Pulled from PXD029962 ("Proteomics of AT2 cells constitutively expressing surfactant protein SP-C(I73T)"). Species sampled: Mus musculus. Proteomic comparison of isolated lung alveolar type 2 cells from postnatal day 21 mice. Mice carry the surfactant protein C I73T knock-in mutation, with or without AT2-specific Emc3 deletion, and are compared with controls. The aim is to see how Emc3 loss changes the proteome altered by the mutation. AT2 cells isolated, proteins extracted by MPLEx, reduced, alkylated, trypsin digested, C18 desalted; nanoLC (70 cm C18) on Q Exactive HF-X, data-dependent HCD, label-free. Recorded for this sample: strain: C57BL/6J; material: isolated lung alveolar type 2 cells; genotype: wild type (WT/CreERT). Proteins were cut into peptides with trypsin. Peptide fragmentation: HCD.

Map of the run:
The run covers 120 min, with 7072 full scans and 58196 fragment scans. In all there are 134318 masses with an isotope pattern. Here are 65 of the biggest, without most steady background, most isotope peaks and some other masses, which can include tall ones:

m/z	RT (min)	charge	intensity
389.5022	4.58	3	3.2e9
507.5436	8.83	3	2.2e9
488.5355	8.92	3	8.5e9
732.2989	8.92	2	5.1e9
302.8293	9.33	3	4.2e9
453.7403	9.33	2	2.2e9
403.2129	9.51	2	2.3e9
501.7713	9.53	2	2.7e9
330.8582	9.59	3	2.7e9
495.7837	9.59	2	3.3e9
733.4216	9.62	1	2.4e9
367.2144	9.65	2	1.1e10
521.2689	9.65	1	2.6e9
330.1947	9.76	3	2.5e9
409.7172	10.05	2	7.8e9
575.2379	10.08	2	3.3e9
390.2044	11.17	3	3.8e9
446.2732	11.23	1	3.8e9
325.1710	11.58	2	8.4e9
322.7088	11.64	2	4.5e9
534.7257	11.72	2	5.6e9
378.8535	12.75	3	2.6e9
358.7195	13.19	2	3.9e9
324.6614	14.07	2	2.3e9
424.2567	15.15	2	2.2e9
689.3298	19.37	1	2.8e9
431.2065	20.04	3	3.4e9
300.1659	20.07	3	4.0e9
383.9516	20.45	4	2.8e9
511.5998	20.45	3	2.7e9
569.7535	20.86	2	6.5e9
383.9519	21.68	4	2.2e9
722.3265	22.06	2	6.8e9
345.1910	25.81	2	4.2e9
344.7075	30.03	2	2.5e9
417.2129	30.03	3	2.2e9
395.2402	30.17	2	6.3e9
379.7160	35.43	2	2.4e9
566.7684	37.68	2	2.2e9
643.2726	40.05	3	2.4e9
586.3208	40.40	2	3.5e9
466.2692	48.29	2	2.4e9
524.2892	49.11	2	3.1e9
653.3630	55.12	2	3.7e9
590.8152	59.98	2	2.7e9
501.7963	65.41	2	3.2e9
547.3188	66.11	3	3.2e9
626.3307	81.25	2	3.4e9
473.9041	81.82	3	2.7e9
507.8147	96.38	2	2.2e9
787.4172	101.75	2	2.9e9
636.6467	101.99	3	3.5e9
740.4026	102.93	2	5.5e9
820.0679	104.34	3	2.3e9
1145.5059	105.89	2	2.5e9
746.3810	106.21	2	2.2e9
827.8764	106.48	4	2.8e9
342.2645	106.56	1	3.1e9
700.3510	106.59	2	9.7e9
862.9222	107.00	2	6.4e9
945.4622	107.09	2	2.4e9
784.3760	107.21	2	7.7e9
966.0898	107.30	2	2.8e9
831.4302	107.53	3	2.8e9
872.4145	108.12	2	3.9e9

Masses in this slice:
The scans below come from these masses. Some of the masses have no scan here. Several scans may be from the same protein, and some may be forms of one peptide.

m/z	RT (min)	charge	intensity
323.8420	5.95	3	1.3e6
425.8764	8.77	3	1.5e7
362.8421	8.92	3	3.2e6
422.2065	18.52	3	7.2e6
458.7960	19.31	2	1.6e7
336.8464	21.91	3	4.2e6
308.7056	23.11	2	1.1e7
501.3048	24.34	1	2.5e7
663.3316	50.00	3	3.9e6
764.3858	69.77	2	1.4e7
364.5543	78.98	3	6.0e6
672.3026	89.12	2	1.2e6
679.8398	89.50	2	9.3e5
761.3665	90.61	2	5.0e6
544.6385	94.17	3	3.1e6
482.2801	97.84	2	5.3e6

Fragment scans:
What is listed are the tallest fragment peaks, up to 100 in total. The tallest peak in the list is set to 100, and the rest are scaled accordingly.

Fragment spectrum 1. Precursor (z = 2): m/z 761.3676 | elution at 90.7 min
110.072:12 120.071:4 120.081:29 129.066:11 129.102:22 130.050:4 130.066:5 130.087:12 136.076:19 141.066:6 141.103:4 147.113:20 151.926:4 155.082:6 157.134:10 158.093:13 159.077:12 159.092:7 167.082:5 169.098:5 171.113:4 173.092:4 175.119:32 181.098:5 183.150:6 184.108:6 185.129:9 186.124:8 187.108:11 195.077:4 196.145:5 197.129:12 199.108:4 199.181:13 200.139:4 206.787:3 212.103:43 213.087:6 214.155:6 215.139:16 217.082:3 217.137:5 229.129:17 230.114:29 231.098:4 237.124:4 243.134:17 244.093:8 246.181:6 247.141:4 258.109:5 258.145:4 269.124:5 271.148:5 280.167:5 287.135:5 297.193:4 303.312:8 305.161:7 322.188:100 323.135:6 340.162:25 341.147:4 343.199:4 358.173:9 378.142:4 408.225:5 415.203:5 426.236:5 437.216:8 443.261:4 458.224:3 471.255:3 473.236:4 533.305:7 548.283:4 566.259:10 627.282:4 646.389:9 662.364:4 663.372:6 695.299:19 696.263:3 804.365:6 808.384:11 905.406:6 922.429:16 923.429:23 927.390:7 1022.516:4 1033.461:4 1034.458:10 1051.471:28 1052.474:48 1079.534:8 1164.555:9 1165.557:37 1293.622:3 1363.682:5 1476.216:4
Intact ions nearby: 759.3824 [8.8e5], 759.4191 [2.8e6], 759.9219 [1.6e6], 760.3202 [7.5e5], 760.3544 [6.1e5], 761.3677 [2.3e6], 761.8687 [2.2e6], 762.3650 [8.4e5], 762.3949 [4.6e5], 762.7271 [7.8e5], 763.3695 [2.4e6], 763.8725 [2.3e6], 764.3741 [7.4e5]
Fragment matches: 120.081: immonium F | 129.066: b2 | 141.066: int(GT-H2O) | 158.093: y1-NH3 | 159.077: int(GT) | 175.119: y1 | 212.103: b3-H2O | 215.139: int(IE-CO) | 230.114: b3 | 243.134: int(IE) | 244.093: int(EN) | 269.124: int(GTQ-H2O) | 287.135: int(GTQ) | 305.161: y2-NH3 | 322.188: y2 | 340.162: b4-H2O | 341.147: b4-NH3 | 343.199: int(TQI) | 358.173: b4 | 437.216: y3 | 443.261: a5 | 471.255: b5 | 566.259: y4 | 695.299: y5 | 808.384: y6 | 905.406: y7-NH3 | 922.429: y7 | 1033.461: y8-H2O | 1051.471: y8 | 1164.555: y9
Best candidate: AGTQIENIEEDFR
Certainty: confident
Other contenders: none close
Protein: Alpha-actinin-1 (Actn1, Q7TPR4) (or a close relative)

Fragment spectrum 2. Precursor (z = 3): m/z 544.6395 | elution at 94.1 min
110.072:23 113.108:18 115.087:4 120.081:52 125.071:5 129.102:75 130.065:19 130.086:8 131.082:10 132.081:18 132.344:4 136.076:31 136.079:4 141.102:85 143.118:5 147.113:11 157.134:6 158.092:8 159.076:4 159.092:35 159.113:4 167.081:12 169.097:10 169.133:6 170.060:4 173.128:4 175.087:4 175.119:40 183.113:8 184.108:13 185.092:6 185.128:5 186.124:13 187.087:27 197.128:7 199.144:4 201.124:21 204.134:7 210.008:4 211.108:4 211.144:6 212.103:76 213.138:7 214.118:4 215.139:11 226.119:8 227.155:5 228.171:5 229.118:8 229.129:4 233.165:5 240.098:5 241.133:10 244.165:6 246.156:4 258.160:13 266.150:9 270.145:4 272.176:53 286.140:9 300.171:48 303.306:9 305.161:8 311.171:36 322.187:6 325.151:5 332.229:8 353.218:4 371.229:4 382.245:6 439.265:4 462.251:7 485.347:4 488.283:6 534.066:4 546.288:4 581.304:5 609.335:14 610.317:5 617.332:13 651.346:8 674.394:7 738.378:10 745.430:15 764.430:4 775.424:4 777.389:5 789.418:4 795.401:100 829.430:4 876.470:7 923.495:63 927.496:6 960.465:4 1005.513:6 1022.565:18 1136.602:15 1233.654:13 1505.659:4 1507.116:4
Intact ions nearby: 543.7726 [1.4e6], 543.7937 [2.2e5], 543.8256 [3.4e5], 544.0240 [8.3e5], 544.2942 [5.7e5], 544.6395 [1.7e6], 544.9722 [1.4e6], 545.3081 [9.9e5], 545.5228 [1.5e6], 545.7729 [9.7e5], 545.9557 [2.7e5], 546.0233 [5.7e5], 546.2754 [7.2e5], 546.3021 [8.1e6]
Fragment matches: 120.081: immonium F | 158.092: y1-NH3 | 159.092: immonium W | 175.119: y1 | 272.176: a2 | 300.171: b2 | 305.161: y2-NH3 | 311.171: int(VPN) | 322.187: y2 | 439.265: int(PNVK) | 462.251: y8++ | 609.335: y5 | 617.332: y11++ | 738.378: y6 | 777.389: y7-H2O | 795.401: y7 | 923.495: y8 | 1022.565: y9 | 1136.602: y10 | 1233.654: y11
Best candidate: IWVPNVKGESTVFR
Certainty: confident
Other contenders: none close
Protein: POC1 centriolar protein homolog A (Poc1a, Q8JZX3)

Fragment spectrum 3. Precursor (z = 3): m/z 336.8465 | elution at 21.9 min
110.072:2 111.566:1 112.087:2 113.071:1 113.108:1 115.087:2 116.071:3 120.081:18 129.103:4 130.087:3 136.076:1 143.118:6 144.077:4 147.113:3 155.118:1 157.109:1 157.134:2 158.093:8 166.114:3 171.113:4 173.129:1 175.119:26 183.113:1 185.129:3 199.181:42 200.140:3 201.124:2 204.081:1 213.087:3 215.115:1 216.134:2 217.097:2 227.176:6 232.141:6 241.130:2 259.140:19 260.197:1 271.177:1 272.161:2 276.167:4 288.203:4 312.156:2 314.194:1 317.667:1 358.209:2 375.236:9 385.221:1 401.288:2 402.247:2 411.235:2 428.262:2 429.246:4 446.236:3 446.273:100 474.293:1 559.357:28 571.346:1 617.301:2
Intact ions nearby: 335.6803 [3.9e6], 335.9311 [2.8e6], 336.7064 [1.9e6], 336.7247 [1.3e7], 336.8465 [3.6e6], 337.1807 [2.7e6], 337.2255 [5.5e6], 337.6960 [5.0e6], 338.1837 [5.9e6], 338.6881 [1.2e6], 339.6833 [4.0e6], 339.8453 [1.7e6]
Fragment matches: 112.087: immonium R-NH3 | 120.081: immonium F | 157.109: y1-H2O | 158.093: y1-NH3 | 166.114: y2++ | 175.119: y1 | 215.115: y3-NH3++ | 314.194: y2-NH3 | 317.667: y5++ | 617.301: y5-NH3
Best candidate: FNISTDRR
Certainty: doubtful
Other contenders: REEFASIR selected as M+1 [doubtful]
More than one peptide fits the precursor and some of the fragments.
Protein: Cold shock domain-containing protein E1 (Csde1, Q91W50), if the peptide is right

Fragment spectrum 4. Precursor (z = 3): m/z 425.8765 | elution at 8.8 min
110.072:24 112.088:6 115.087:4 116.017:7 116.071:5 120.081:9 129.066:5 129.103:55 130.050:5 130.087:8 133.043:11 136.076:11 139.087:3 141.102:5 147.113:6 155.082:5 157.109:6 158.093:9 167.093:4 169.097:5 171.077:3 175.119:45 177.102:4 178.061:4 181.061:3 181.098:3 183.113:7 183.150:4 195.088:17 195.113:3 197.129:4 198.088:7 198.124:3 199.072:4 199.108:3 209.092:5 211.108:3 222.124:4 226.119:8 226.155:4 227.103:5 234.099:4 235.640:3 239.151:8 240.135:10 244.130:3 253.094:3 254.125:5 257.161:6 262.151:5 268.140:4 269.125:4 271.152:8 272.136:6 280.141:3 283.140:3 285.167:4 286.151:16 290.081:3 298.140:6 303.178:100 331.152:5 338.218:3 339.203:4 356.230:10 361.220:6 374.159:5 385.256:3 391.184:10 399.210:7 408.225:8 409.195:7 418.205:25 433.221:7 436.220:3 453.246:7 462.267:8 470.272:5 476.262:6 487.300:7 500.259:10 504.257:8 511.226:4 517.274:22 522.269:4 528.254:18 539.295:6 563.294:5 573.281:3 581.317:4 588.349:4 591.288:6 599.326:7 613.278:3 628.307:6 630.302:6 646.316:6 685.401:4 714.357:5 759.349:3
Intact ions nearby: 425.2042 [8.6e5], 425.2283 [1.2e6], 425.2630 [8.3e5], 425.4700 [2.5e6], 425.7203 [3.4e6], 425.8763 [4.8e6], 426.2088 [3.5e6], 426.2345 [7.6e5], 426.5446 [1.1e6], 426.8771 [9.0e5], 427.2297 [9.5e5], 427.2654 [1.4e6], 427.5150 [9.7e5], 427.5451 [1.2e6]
Fragment matches: 112.088: immonium R-NH3 | 133.043: immonium C(cam) | 157.109: y1-H2O | 158.093: y1-NH3 | 175.119: y1 | 235.640: b4++ | 239.151: b2-H2O | 240.135: b2-NH3 | 257.161: b2 | 285.167: y2-H2O | 286.151: y2-NH3 | 303.178: y2 | 338.218: b3-H2O | 339.203: b3-NH3 | 356.230: b3 | 418.205: y3 | 453.246: b4-NH3 | 470.272: b4 | 517.274: y4 | 613.278: b5-NH3 | 628.307: y5-H2O | 630.302: b5 | 646.316: y5 | 759.349: b6
Best candidate: KQVNC(cam)EVDQR
Certainty: confident
Other contenders: none close
Protein: Acetyl-CoA carboxylase 1 (Acaca, Q5SWU9)

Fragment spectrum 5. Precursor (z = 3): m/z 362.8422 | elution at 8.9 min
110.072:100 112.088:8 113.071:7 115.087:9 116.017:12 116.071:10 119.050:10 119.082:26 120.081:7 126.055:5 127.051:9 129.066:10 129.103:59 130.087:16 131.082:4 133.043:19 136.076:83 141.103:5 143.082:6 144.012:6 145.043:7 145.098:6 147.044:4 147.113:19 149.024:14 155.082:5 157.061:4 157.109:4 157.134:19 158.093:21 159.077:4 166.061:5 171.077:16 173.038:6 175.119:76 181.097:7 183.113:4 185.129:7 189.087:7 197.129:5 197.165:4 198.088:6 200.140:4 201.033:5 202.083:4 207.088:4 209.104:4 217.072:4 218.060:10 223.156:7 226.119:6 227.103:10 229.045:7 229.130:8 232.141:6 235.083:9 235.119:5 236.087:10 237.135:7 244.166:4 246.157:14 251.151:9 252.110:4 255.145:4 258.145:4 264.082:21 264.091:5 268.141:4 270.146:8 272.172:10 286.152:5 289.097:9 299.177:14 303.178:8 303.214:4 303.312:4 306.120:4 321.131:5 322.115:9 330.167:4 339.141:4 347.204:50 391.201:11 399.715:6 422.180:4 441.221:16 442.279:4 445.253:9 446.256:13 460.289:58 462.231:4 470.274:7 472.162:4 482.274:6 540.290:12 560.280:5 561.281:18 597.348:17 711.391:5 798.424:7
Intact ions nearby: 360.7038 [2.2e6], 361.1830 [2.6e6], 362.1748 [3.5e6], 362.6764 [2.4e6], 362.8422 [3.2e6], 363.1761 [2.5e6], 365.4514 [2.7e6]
Fragment matches: 110.072: immonium H | 112.088: immonium R-NH3 | 133.043: a1 | 157.109: y1-H2O | 158.093: y1-NH3 | 175.119: y1 | 218.060: b2 | 229.130: y2-NH3 | 246.157: y2 | 289.097: b3 | 299.177: y5++ | 321.131: int(SNH-H2O) | 339.141: int(SNH) | 347.204: y3 | 391.201: y7-NH3++ | 399.715: y7++ | 442.279: y4-H2O | 460.289: y4 | 472.162: b5-H2O | 597.348: y5 | 711.391: y6 | 798.424: y7
Best candidate: C(cam)GASNHLTAR
Certainty: confident
Other contenders: none close
Protein: Double zinc ribbon and ankyrin repeat-containing protein 1 (Dzank1, Q8C008)

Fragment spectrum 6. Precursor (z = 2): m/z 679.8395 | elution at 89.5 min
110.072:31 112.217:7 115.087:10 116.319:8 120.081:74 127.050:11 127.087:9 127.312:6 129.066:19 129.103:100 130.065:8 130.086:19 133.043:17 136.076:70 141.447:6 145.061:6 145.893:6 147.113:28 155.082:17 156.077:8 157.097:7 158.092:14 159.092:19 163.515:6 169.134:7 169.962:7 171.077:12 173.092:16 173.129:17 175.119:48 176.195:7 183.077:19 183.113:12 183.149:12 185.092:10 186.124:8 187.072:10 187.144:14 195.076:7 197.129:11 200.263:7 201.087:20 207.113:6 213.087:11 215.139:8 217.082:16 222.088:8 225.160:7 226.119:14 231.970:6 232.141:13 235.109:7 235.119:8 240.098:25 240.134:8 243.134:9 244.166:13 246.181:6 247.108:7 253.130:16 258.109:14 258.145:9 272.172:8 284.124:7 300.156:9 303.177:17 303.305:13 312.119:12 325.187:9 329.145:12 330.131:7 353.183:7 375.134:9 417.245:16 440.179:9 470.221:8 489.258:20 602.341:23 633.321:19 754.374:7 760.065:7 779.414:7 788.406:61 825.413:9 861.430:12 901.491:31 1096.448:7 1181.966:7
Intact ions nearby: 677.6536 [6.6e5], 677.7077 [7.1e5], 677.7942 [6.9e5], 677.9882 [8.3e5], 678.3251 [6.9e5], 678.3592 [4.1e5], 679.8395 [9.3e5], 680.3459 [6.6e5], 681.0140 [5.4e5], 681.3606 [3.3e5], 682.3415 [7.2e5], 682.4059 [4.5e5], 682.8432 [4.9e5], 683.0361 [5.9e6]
Fragment matches: 158.092: y1-NH3 | 159.092: immonium W | 173.092: a2 | 175.119: y1 | 183.077: b2-H2O | 201.087: b2 | 232.141: y2 | 300.156: int(LGE) | 303.177: y3 | 312.119: b3-H2O | 329.145: int(AEQ) | 330.131: b3 | 440.179: b4-H2O | 489.258: y4 | 602.341: y5 | 788.406: y7 | 901.491: y8
Best candidate: EAEQLGELWAGR
Certainty: confident
Other contenders: none close
Protein: Uncharacterized protein C2orf81 homolog (Q9DAQ4)

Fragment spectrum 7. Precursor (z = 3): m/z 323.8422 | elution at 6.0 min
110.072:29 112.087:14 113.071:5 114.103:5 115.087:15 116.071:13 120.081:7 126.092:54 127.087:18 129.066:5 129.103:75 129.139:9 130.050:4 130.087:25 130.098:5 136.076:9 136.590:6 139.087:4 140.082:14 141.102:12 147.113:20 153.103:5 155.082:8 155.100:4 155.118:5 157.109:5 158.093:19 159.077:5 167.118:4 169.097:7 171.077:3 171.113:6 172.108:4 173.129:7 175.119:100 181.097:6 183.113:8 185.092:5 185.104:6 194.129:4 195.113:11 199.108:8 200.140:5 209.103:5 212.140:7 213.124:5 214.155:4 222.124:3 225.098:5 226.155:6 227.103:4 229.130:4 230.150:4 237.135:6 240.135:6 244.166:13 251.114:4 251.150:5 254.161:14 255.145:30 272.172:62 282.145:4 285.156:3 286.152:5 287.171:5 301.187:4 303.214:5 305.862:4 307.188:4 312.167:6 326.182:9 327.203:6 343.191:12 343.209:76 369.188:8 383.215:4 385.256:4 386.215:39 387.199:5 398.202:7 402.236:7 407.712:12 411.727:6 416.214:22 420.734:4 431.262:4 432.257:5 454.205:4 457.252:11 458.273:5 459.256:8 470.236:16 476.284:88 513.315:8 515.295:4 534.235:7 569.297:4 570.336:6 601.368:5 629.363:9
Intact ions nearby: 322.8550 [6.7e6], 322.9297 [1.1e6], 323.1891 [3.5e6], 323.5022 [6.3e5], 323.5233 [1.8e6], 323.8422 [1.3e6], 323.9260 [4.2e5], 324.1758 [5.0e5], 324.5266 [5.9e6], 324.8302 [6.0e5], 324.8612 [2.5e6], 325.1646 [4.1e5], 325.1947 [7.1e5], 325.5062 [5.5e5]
Fragment matches: 112.087: immonium R-NH3 | 136.590: y2++ | 157.109: y1-H2O | 158.093: y1-NH3 | 175.119: y1 | 183.113: b2-NH3 | 200.140: b2 | 229.130: y5++ | 254.161: y2-H2O | 255.145: y2-NH3 | 272.172: y2 | 287.171: b3 | 312.167: y3-NH3 | 369.188: y4-NH3 | 386.215: y4 | 398.202: b9++ | 416.214: b4 | 457.252: y5
Best candidate: KASEPAGGPR
Certainty: confident
Other contenders: none close
Protein: Ataxin-2-like protein (Atxn2l, Q7TQH0)

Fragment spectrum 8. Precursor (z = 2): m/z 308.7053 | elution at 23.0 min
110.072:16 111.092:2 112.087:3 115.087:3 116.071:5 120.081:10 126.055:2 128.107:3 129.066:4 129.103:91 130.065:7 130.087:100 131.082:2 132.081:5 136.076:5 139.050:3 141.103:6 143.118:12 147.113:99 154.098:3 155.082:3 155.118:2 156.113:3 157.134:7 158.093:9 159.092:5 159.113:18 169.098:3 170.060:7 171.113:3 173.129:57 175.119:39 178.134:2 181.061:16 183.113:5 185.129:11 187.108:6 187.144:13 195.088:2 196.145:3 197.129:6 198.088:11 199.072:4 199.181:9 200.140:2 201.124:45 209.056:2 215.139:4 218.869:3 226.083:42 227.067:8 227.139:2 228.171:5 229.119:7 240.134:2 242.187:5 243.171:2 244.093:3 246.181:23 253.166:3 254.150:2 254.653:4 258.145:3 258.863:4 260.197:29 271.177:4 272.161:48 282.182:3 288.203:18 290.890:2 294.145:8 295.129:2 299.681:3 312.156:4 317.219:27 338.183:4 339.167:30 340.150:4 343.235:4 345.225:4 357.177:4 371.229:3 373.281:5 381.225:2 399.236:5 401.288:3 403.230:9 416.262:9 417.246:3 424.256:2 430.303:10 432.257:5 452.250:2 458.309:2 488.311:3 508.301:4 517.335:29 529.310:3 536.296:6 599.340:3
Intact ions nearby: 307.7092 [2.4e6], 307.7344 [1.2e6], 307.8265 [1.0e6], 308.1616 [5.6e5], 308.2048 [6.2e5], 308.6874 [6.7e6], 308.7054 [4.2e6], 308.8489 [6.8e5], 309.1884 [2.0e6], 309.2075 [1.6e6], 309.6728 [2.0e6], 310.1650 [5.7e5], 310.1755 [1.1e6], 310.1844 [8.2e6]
Fragment matches: nothing assigned
Best candidate: no peptide assigned

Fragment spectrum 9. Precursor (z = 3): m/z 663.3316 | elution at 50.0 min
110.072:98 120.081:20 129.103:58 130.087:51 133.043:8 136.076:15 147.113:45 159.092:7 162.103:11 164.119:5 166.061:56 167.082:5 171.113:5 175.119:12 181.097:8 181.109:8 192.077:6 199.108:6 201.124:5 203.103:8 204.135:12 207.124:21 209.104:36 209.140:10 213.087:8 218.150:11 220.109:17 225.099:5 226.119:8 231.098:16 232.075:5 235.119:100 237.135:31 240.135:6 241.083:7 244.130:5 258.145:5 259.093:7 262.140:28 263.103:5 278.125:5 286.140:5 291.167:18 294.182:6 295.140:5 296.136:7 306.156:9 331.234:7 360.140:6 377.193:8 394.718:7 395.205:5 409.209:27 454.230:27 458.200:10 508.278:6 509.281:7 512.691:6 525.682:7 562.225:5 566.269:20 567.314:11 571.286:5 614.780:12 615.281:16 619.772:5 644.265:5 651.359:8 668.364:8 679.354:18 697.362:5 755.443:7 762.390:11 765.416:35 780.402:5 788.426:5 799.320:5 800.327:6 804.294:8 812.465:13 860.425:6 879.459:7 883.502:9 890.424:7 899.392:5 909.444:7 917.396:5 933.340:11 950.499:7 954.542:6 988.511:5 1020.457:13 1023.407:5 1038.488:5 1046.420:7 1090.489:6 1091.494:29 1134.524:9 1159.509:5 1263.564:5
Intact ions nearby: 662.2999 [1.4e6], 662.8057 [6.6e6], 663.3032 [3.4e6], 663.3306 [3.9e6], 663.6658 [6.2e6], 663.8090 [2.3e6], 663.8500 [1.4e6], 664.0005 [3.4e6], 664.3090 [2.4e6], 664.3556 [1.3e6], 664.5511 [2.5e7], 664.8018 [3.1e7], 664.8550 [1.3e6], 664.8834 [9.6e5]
Fragment matches: 110.072: immonium H | 129.103: y1-H2O | 130.087: y1-NH3 | 136.076: immonium Y | 147.113: y1 | 181.109: a2 | 204.135: y2 | 209.104: b2 | 278.125: b3-H2O | 291.167: y3 | 296.136: b3 | 360.140: int(TEE) | 377.193: b4-H2O | 395.205: b4 | 454.230: y4 | 566.269: b6 | 567.314: y5 | 651.359: a7 | 668.364: y6 | 679.354: b7 | 762.390: b8-H2O | 765.416: y7 | 780.402: b8 | 879.459: y8 | 909.444: b9 | 950.499: y9 | 1038.488: b10
Best candidate: AHSVNGITEEANPTIYSGK
Certainty: confident
Other contenders: none close
Protein: Cold shock domain-containing protein E1 (Csde1, Q91W50)

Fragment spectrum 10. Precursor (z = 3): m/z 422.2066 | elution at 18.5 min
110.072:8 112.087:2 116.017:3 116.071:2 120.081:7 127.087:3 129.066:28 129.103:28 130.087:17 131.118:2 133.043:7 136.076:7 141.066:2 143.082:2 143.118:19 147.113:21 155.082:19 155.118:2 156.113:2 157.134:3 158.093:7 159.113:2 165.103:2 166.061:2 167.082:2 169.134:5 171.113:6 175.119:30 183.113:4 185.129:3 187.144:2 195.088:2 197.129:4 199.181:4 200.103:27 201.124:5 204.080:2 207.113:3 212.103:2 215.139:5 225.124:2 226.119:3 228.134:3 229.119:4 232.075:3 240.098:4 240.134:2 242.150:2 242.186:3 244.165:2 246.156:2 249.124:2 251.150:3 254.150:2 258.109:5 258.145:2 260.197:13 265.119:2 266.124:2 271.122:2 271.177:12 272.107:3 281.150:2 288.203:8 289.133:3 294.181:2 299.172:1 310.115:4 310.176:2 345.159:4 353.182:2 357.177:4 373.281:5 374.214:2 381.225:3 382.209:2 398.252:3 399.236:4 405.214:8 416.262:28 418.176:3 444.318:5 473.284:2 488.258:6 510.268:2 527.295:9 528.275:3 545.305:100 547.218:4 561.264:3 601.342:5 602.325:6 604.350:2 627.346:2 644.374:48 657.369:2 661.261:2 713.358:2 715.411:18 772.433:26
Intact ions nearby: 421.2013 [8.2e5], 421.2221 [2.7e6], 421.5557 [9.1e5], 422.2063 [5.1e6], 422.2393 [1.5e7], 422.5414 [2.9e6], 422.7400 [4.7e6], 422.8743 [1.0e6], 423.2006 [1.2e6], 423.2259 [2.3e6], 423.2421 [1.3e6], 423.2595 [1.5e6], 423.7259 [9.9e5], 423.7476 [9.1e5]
Fragment matches: 129.103: y1-H2O | 130.087: y1-NH3 | 133.043: a1 | 147.113: y1 | 187.144: y3++ | 242.186: y2-H2O | 260.197: y2 | 271.122: b2-H2O | 272.107: b2-NH3 | 289.133: b2 | 373.281: y3 | 418.176: b3 | 444.318: y4 | 547.218: b4 | 604.350: y5 | 661.261: b5
Best candidate: C(cam)KEENC(cam)AILK
Certainty: fairly confident
Other contenders: none close
Protein: Thimet oligopeptidase (Thop1, Q8C1A5)

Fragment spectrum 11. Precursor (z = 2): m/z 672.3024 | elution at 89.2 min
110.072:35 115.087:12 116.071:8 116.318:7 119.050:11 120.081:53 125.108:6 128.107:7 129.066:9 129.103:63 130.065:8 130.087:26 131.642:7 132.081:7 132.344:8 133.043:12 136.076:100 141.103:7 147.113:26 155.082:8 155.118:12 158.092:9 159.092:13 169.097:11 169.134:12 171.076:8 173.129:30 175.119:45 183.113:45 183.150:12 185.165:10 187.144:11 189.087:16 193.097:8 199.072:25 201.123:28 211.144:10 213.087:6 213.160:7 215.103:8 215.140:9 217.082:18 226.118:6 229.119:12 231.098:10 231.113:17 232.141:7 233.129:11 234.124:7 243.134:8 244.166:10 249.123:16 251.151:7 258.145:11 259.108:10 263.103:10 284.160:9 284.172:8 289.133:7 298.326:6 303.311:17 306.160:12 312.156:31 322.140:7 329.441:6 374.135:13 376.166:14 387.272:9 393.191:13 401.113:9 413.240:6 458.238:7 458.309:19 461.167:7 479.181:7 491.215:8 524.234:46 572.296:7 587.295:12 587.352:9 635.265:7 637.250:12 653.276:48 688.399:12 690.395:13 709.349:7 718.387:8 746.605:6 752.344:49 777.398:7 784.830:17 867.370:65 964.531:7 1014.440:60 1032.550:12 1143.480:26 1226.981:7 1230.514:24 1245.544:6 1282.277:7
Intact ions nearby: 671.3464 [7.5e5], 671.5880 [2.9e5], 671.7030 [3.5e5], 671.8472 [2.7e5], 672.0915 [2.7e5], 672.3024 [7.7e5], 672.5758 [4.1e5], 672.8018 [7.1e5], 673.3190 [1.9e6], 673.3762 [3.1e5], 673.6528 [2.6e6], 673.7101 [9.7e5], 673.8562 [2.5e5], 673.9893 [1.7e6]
Fragment matches: 120.081: immonium F | 158.092: y1-NH3 | 173.129: a2 | 175.119: y1 | 183.113: b2-H2O | 201.123: b2 | 289.133: y2-NH3 | 306.160: y2 | 312.156: b3-H2O | 376.166: y3-NH3 | 393.191: y3 | 479.181: int(SEFD) | 491.215: int(EFDV) | 524.234: y4 | 635.265: y5-H2O | 653.276: y5 | 752.344: y6 | 867.370: y7 | 1014.440: y8 | 1143.480: y9 | 1230.514: y10
Best candidate: LSEFDVEMSMR
Certainty: confident
Other contenders: none close
Protein: Thimet oligopeptidase (Thop1, Q8C1A5)

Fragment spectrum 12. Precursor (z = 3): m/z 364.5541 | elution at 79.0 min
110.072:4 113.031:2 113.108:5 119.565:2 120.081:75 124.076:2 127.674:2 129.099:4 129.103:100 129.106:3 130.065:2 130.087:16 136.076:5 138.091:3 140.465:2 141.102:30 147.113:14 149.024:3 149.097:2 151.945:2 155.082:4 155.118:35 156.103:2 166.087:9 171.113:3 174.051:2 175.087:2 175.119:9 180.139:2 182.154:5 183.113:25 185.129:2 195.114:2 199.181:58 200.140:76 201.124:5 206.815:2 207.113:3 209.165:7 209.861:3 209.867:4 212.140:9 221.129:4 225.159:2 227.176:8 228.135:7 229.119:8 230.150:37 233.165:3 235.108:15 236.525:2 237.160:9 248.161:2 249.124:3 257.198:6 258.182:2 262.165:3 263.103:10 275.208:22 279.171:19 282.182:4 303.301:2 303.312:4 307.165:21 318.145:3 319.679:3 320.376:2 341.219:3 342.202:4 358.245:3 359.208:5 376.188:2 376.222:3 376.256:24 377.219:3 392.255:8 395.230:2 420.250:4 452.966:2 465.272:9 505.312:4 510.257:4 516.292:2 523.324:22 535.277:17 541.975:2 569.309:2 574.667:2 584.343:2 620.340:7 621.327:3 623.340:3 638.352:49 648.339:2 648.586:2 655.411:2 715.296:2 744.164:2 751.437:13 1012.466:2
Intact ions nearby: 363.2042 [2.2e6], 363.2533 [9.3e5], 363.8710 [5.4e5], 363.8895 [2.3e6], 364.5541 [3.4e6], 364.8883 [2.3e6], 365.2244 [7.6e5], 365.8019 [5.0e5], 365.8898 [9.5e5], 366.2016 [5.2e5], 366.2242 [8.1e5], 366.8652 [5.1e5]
Fragment matches: 120.081: immonium F | 129.103: y1-H2O | 130.087: y1-NH3 | 147.113: y1 | 200.140: a2 | 228.135: b2 | 257.198: y2-H2O | 258.182: y2-NH3 | 262.165: y4++ | 275.208: y2 | 319.679: y5++ | 341.219: b3 | 342.202: int(LID) | 358.245: y3-H2O | 359.208: int(FTK-H2O) | 376.188: int(IDF) | 376.222: y6++ | 376.256: y3 | 377.219: int(FTK) | 505.312: y4-H2O | 523.324: y4 | 620.340: y5-H2O | 621.327: y5-NH3 | 638.352: y5 | 751.437: y6
Best candidate: NILIDFTKK
Certainty: confident
Other contenders: none close
Protein: Hexokinase-1 (Hk1, P17710)

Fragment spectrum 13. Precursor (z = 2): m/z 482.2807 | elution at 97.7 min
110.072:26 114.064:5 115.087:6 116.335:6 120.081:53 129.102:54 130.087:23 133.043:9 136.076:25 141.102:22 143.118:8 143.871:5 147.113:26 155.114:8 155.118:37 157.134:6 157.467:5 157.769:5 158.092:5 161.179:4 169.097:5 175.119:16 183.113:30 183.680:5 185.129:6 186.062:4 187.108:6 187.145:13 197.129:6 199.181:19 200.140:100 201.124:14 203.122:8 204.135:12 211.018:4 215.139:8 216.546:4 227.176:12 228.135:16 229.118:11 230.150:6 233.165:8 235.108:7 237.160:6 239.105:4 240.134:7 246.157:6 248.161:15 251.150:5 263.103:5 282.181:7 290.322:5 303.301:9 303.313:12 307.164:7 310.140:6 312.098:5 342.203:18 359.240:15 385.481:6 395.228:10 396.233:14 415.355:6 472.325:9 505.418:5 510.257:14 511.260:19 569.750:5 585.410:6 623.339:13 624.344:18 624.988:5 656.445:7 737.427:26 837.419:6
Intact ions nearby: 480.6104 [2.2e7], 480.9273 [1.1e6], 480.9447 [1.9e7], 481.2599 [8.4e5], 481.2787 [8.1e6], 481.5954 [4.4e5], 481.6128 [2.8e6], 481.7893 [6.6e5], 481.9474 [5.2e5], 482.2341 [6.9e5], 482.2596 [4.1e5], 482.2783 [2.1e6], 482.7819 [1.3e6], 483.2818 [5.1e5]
Against scan 12, the neutral mass is about 128.09 Da lighter. Shared peaks include scan 12's b2 and y1. Shifted by that mass: that scan's y3 to 248.161 (y2 here), y4 to 395.228 (y3 here), y5 to 510.257 (y4 here), y6 to 623.339 (y5 here).
Fragment matches: 120.081: immonium F | 129.102: y1-H2O | 130.087: y1-NH3 | 147.113: y1 | 200.140: a2 | 228.135: b2 | 230.150: y2-H2O | 248.161: y2 | 342.203: int(LID) | 395.228: y3 | 510.257: y4 | 623.339: y5
Best candidate: NILIDFTK
Certainty: confident
Other contenders: none close
Protein: Hexokinase-1 (Hk1, P17710) (or a close relative)

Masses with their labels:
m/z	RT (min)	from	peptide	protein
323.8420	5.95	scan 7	KASEPAGGPR	Atxn2l
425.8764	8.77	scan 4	KQVNC(cam)EVDQR	Acaca
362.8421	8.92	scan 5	C(cam)GASNHLTAR	Dzank1
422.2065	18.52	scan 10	C(cam)KEENC(cam)AILK	Thop1
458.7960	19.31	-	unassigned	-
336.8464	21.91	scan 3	FNISTDRR (only a guess)	Csde1, if the peptide is right
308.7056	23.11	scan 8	unassigned	-
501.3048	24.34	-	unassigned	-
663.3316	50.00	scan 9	AHSVNGITEEANPTIYSGK	Csde1
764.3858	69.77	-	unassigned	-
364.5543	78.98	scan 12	NILIDFTKK	Hk1
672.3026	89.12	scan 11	LSEFDVEMSMR	Thop1
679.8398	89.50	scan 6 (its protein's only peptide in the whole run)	EAEQLGELWAGR	Uncharacterized protein C2orf81 homolog (Q9DAQ4) (rests on one peptide)
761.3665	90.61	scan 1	AGTQIENIEEDFR	Actn1 (or a close relative)
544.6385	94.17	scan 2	IWVPNVKGESTVFR	Poc1a
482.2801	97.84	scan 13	NILIDFTK	Hk1 (or a close relative)

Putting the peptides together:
- Scans 10 and 11: 2 peptides of Thimet oligopeptidase (Thop1, Q8C1A5). These scans cover residues 105-115 and 248-257 of its 687 residues.
- Scans 12 and 13: 2 peptides of Hexokinase-1 (Hk1, P17710). These scans cover residues 812-820 of its 974 residues. 1 of the peptides could also come from a close relative.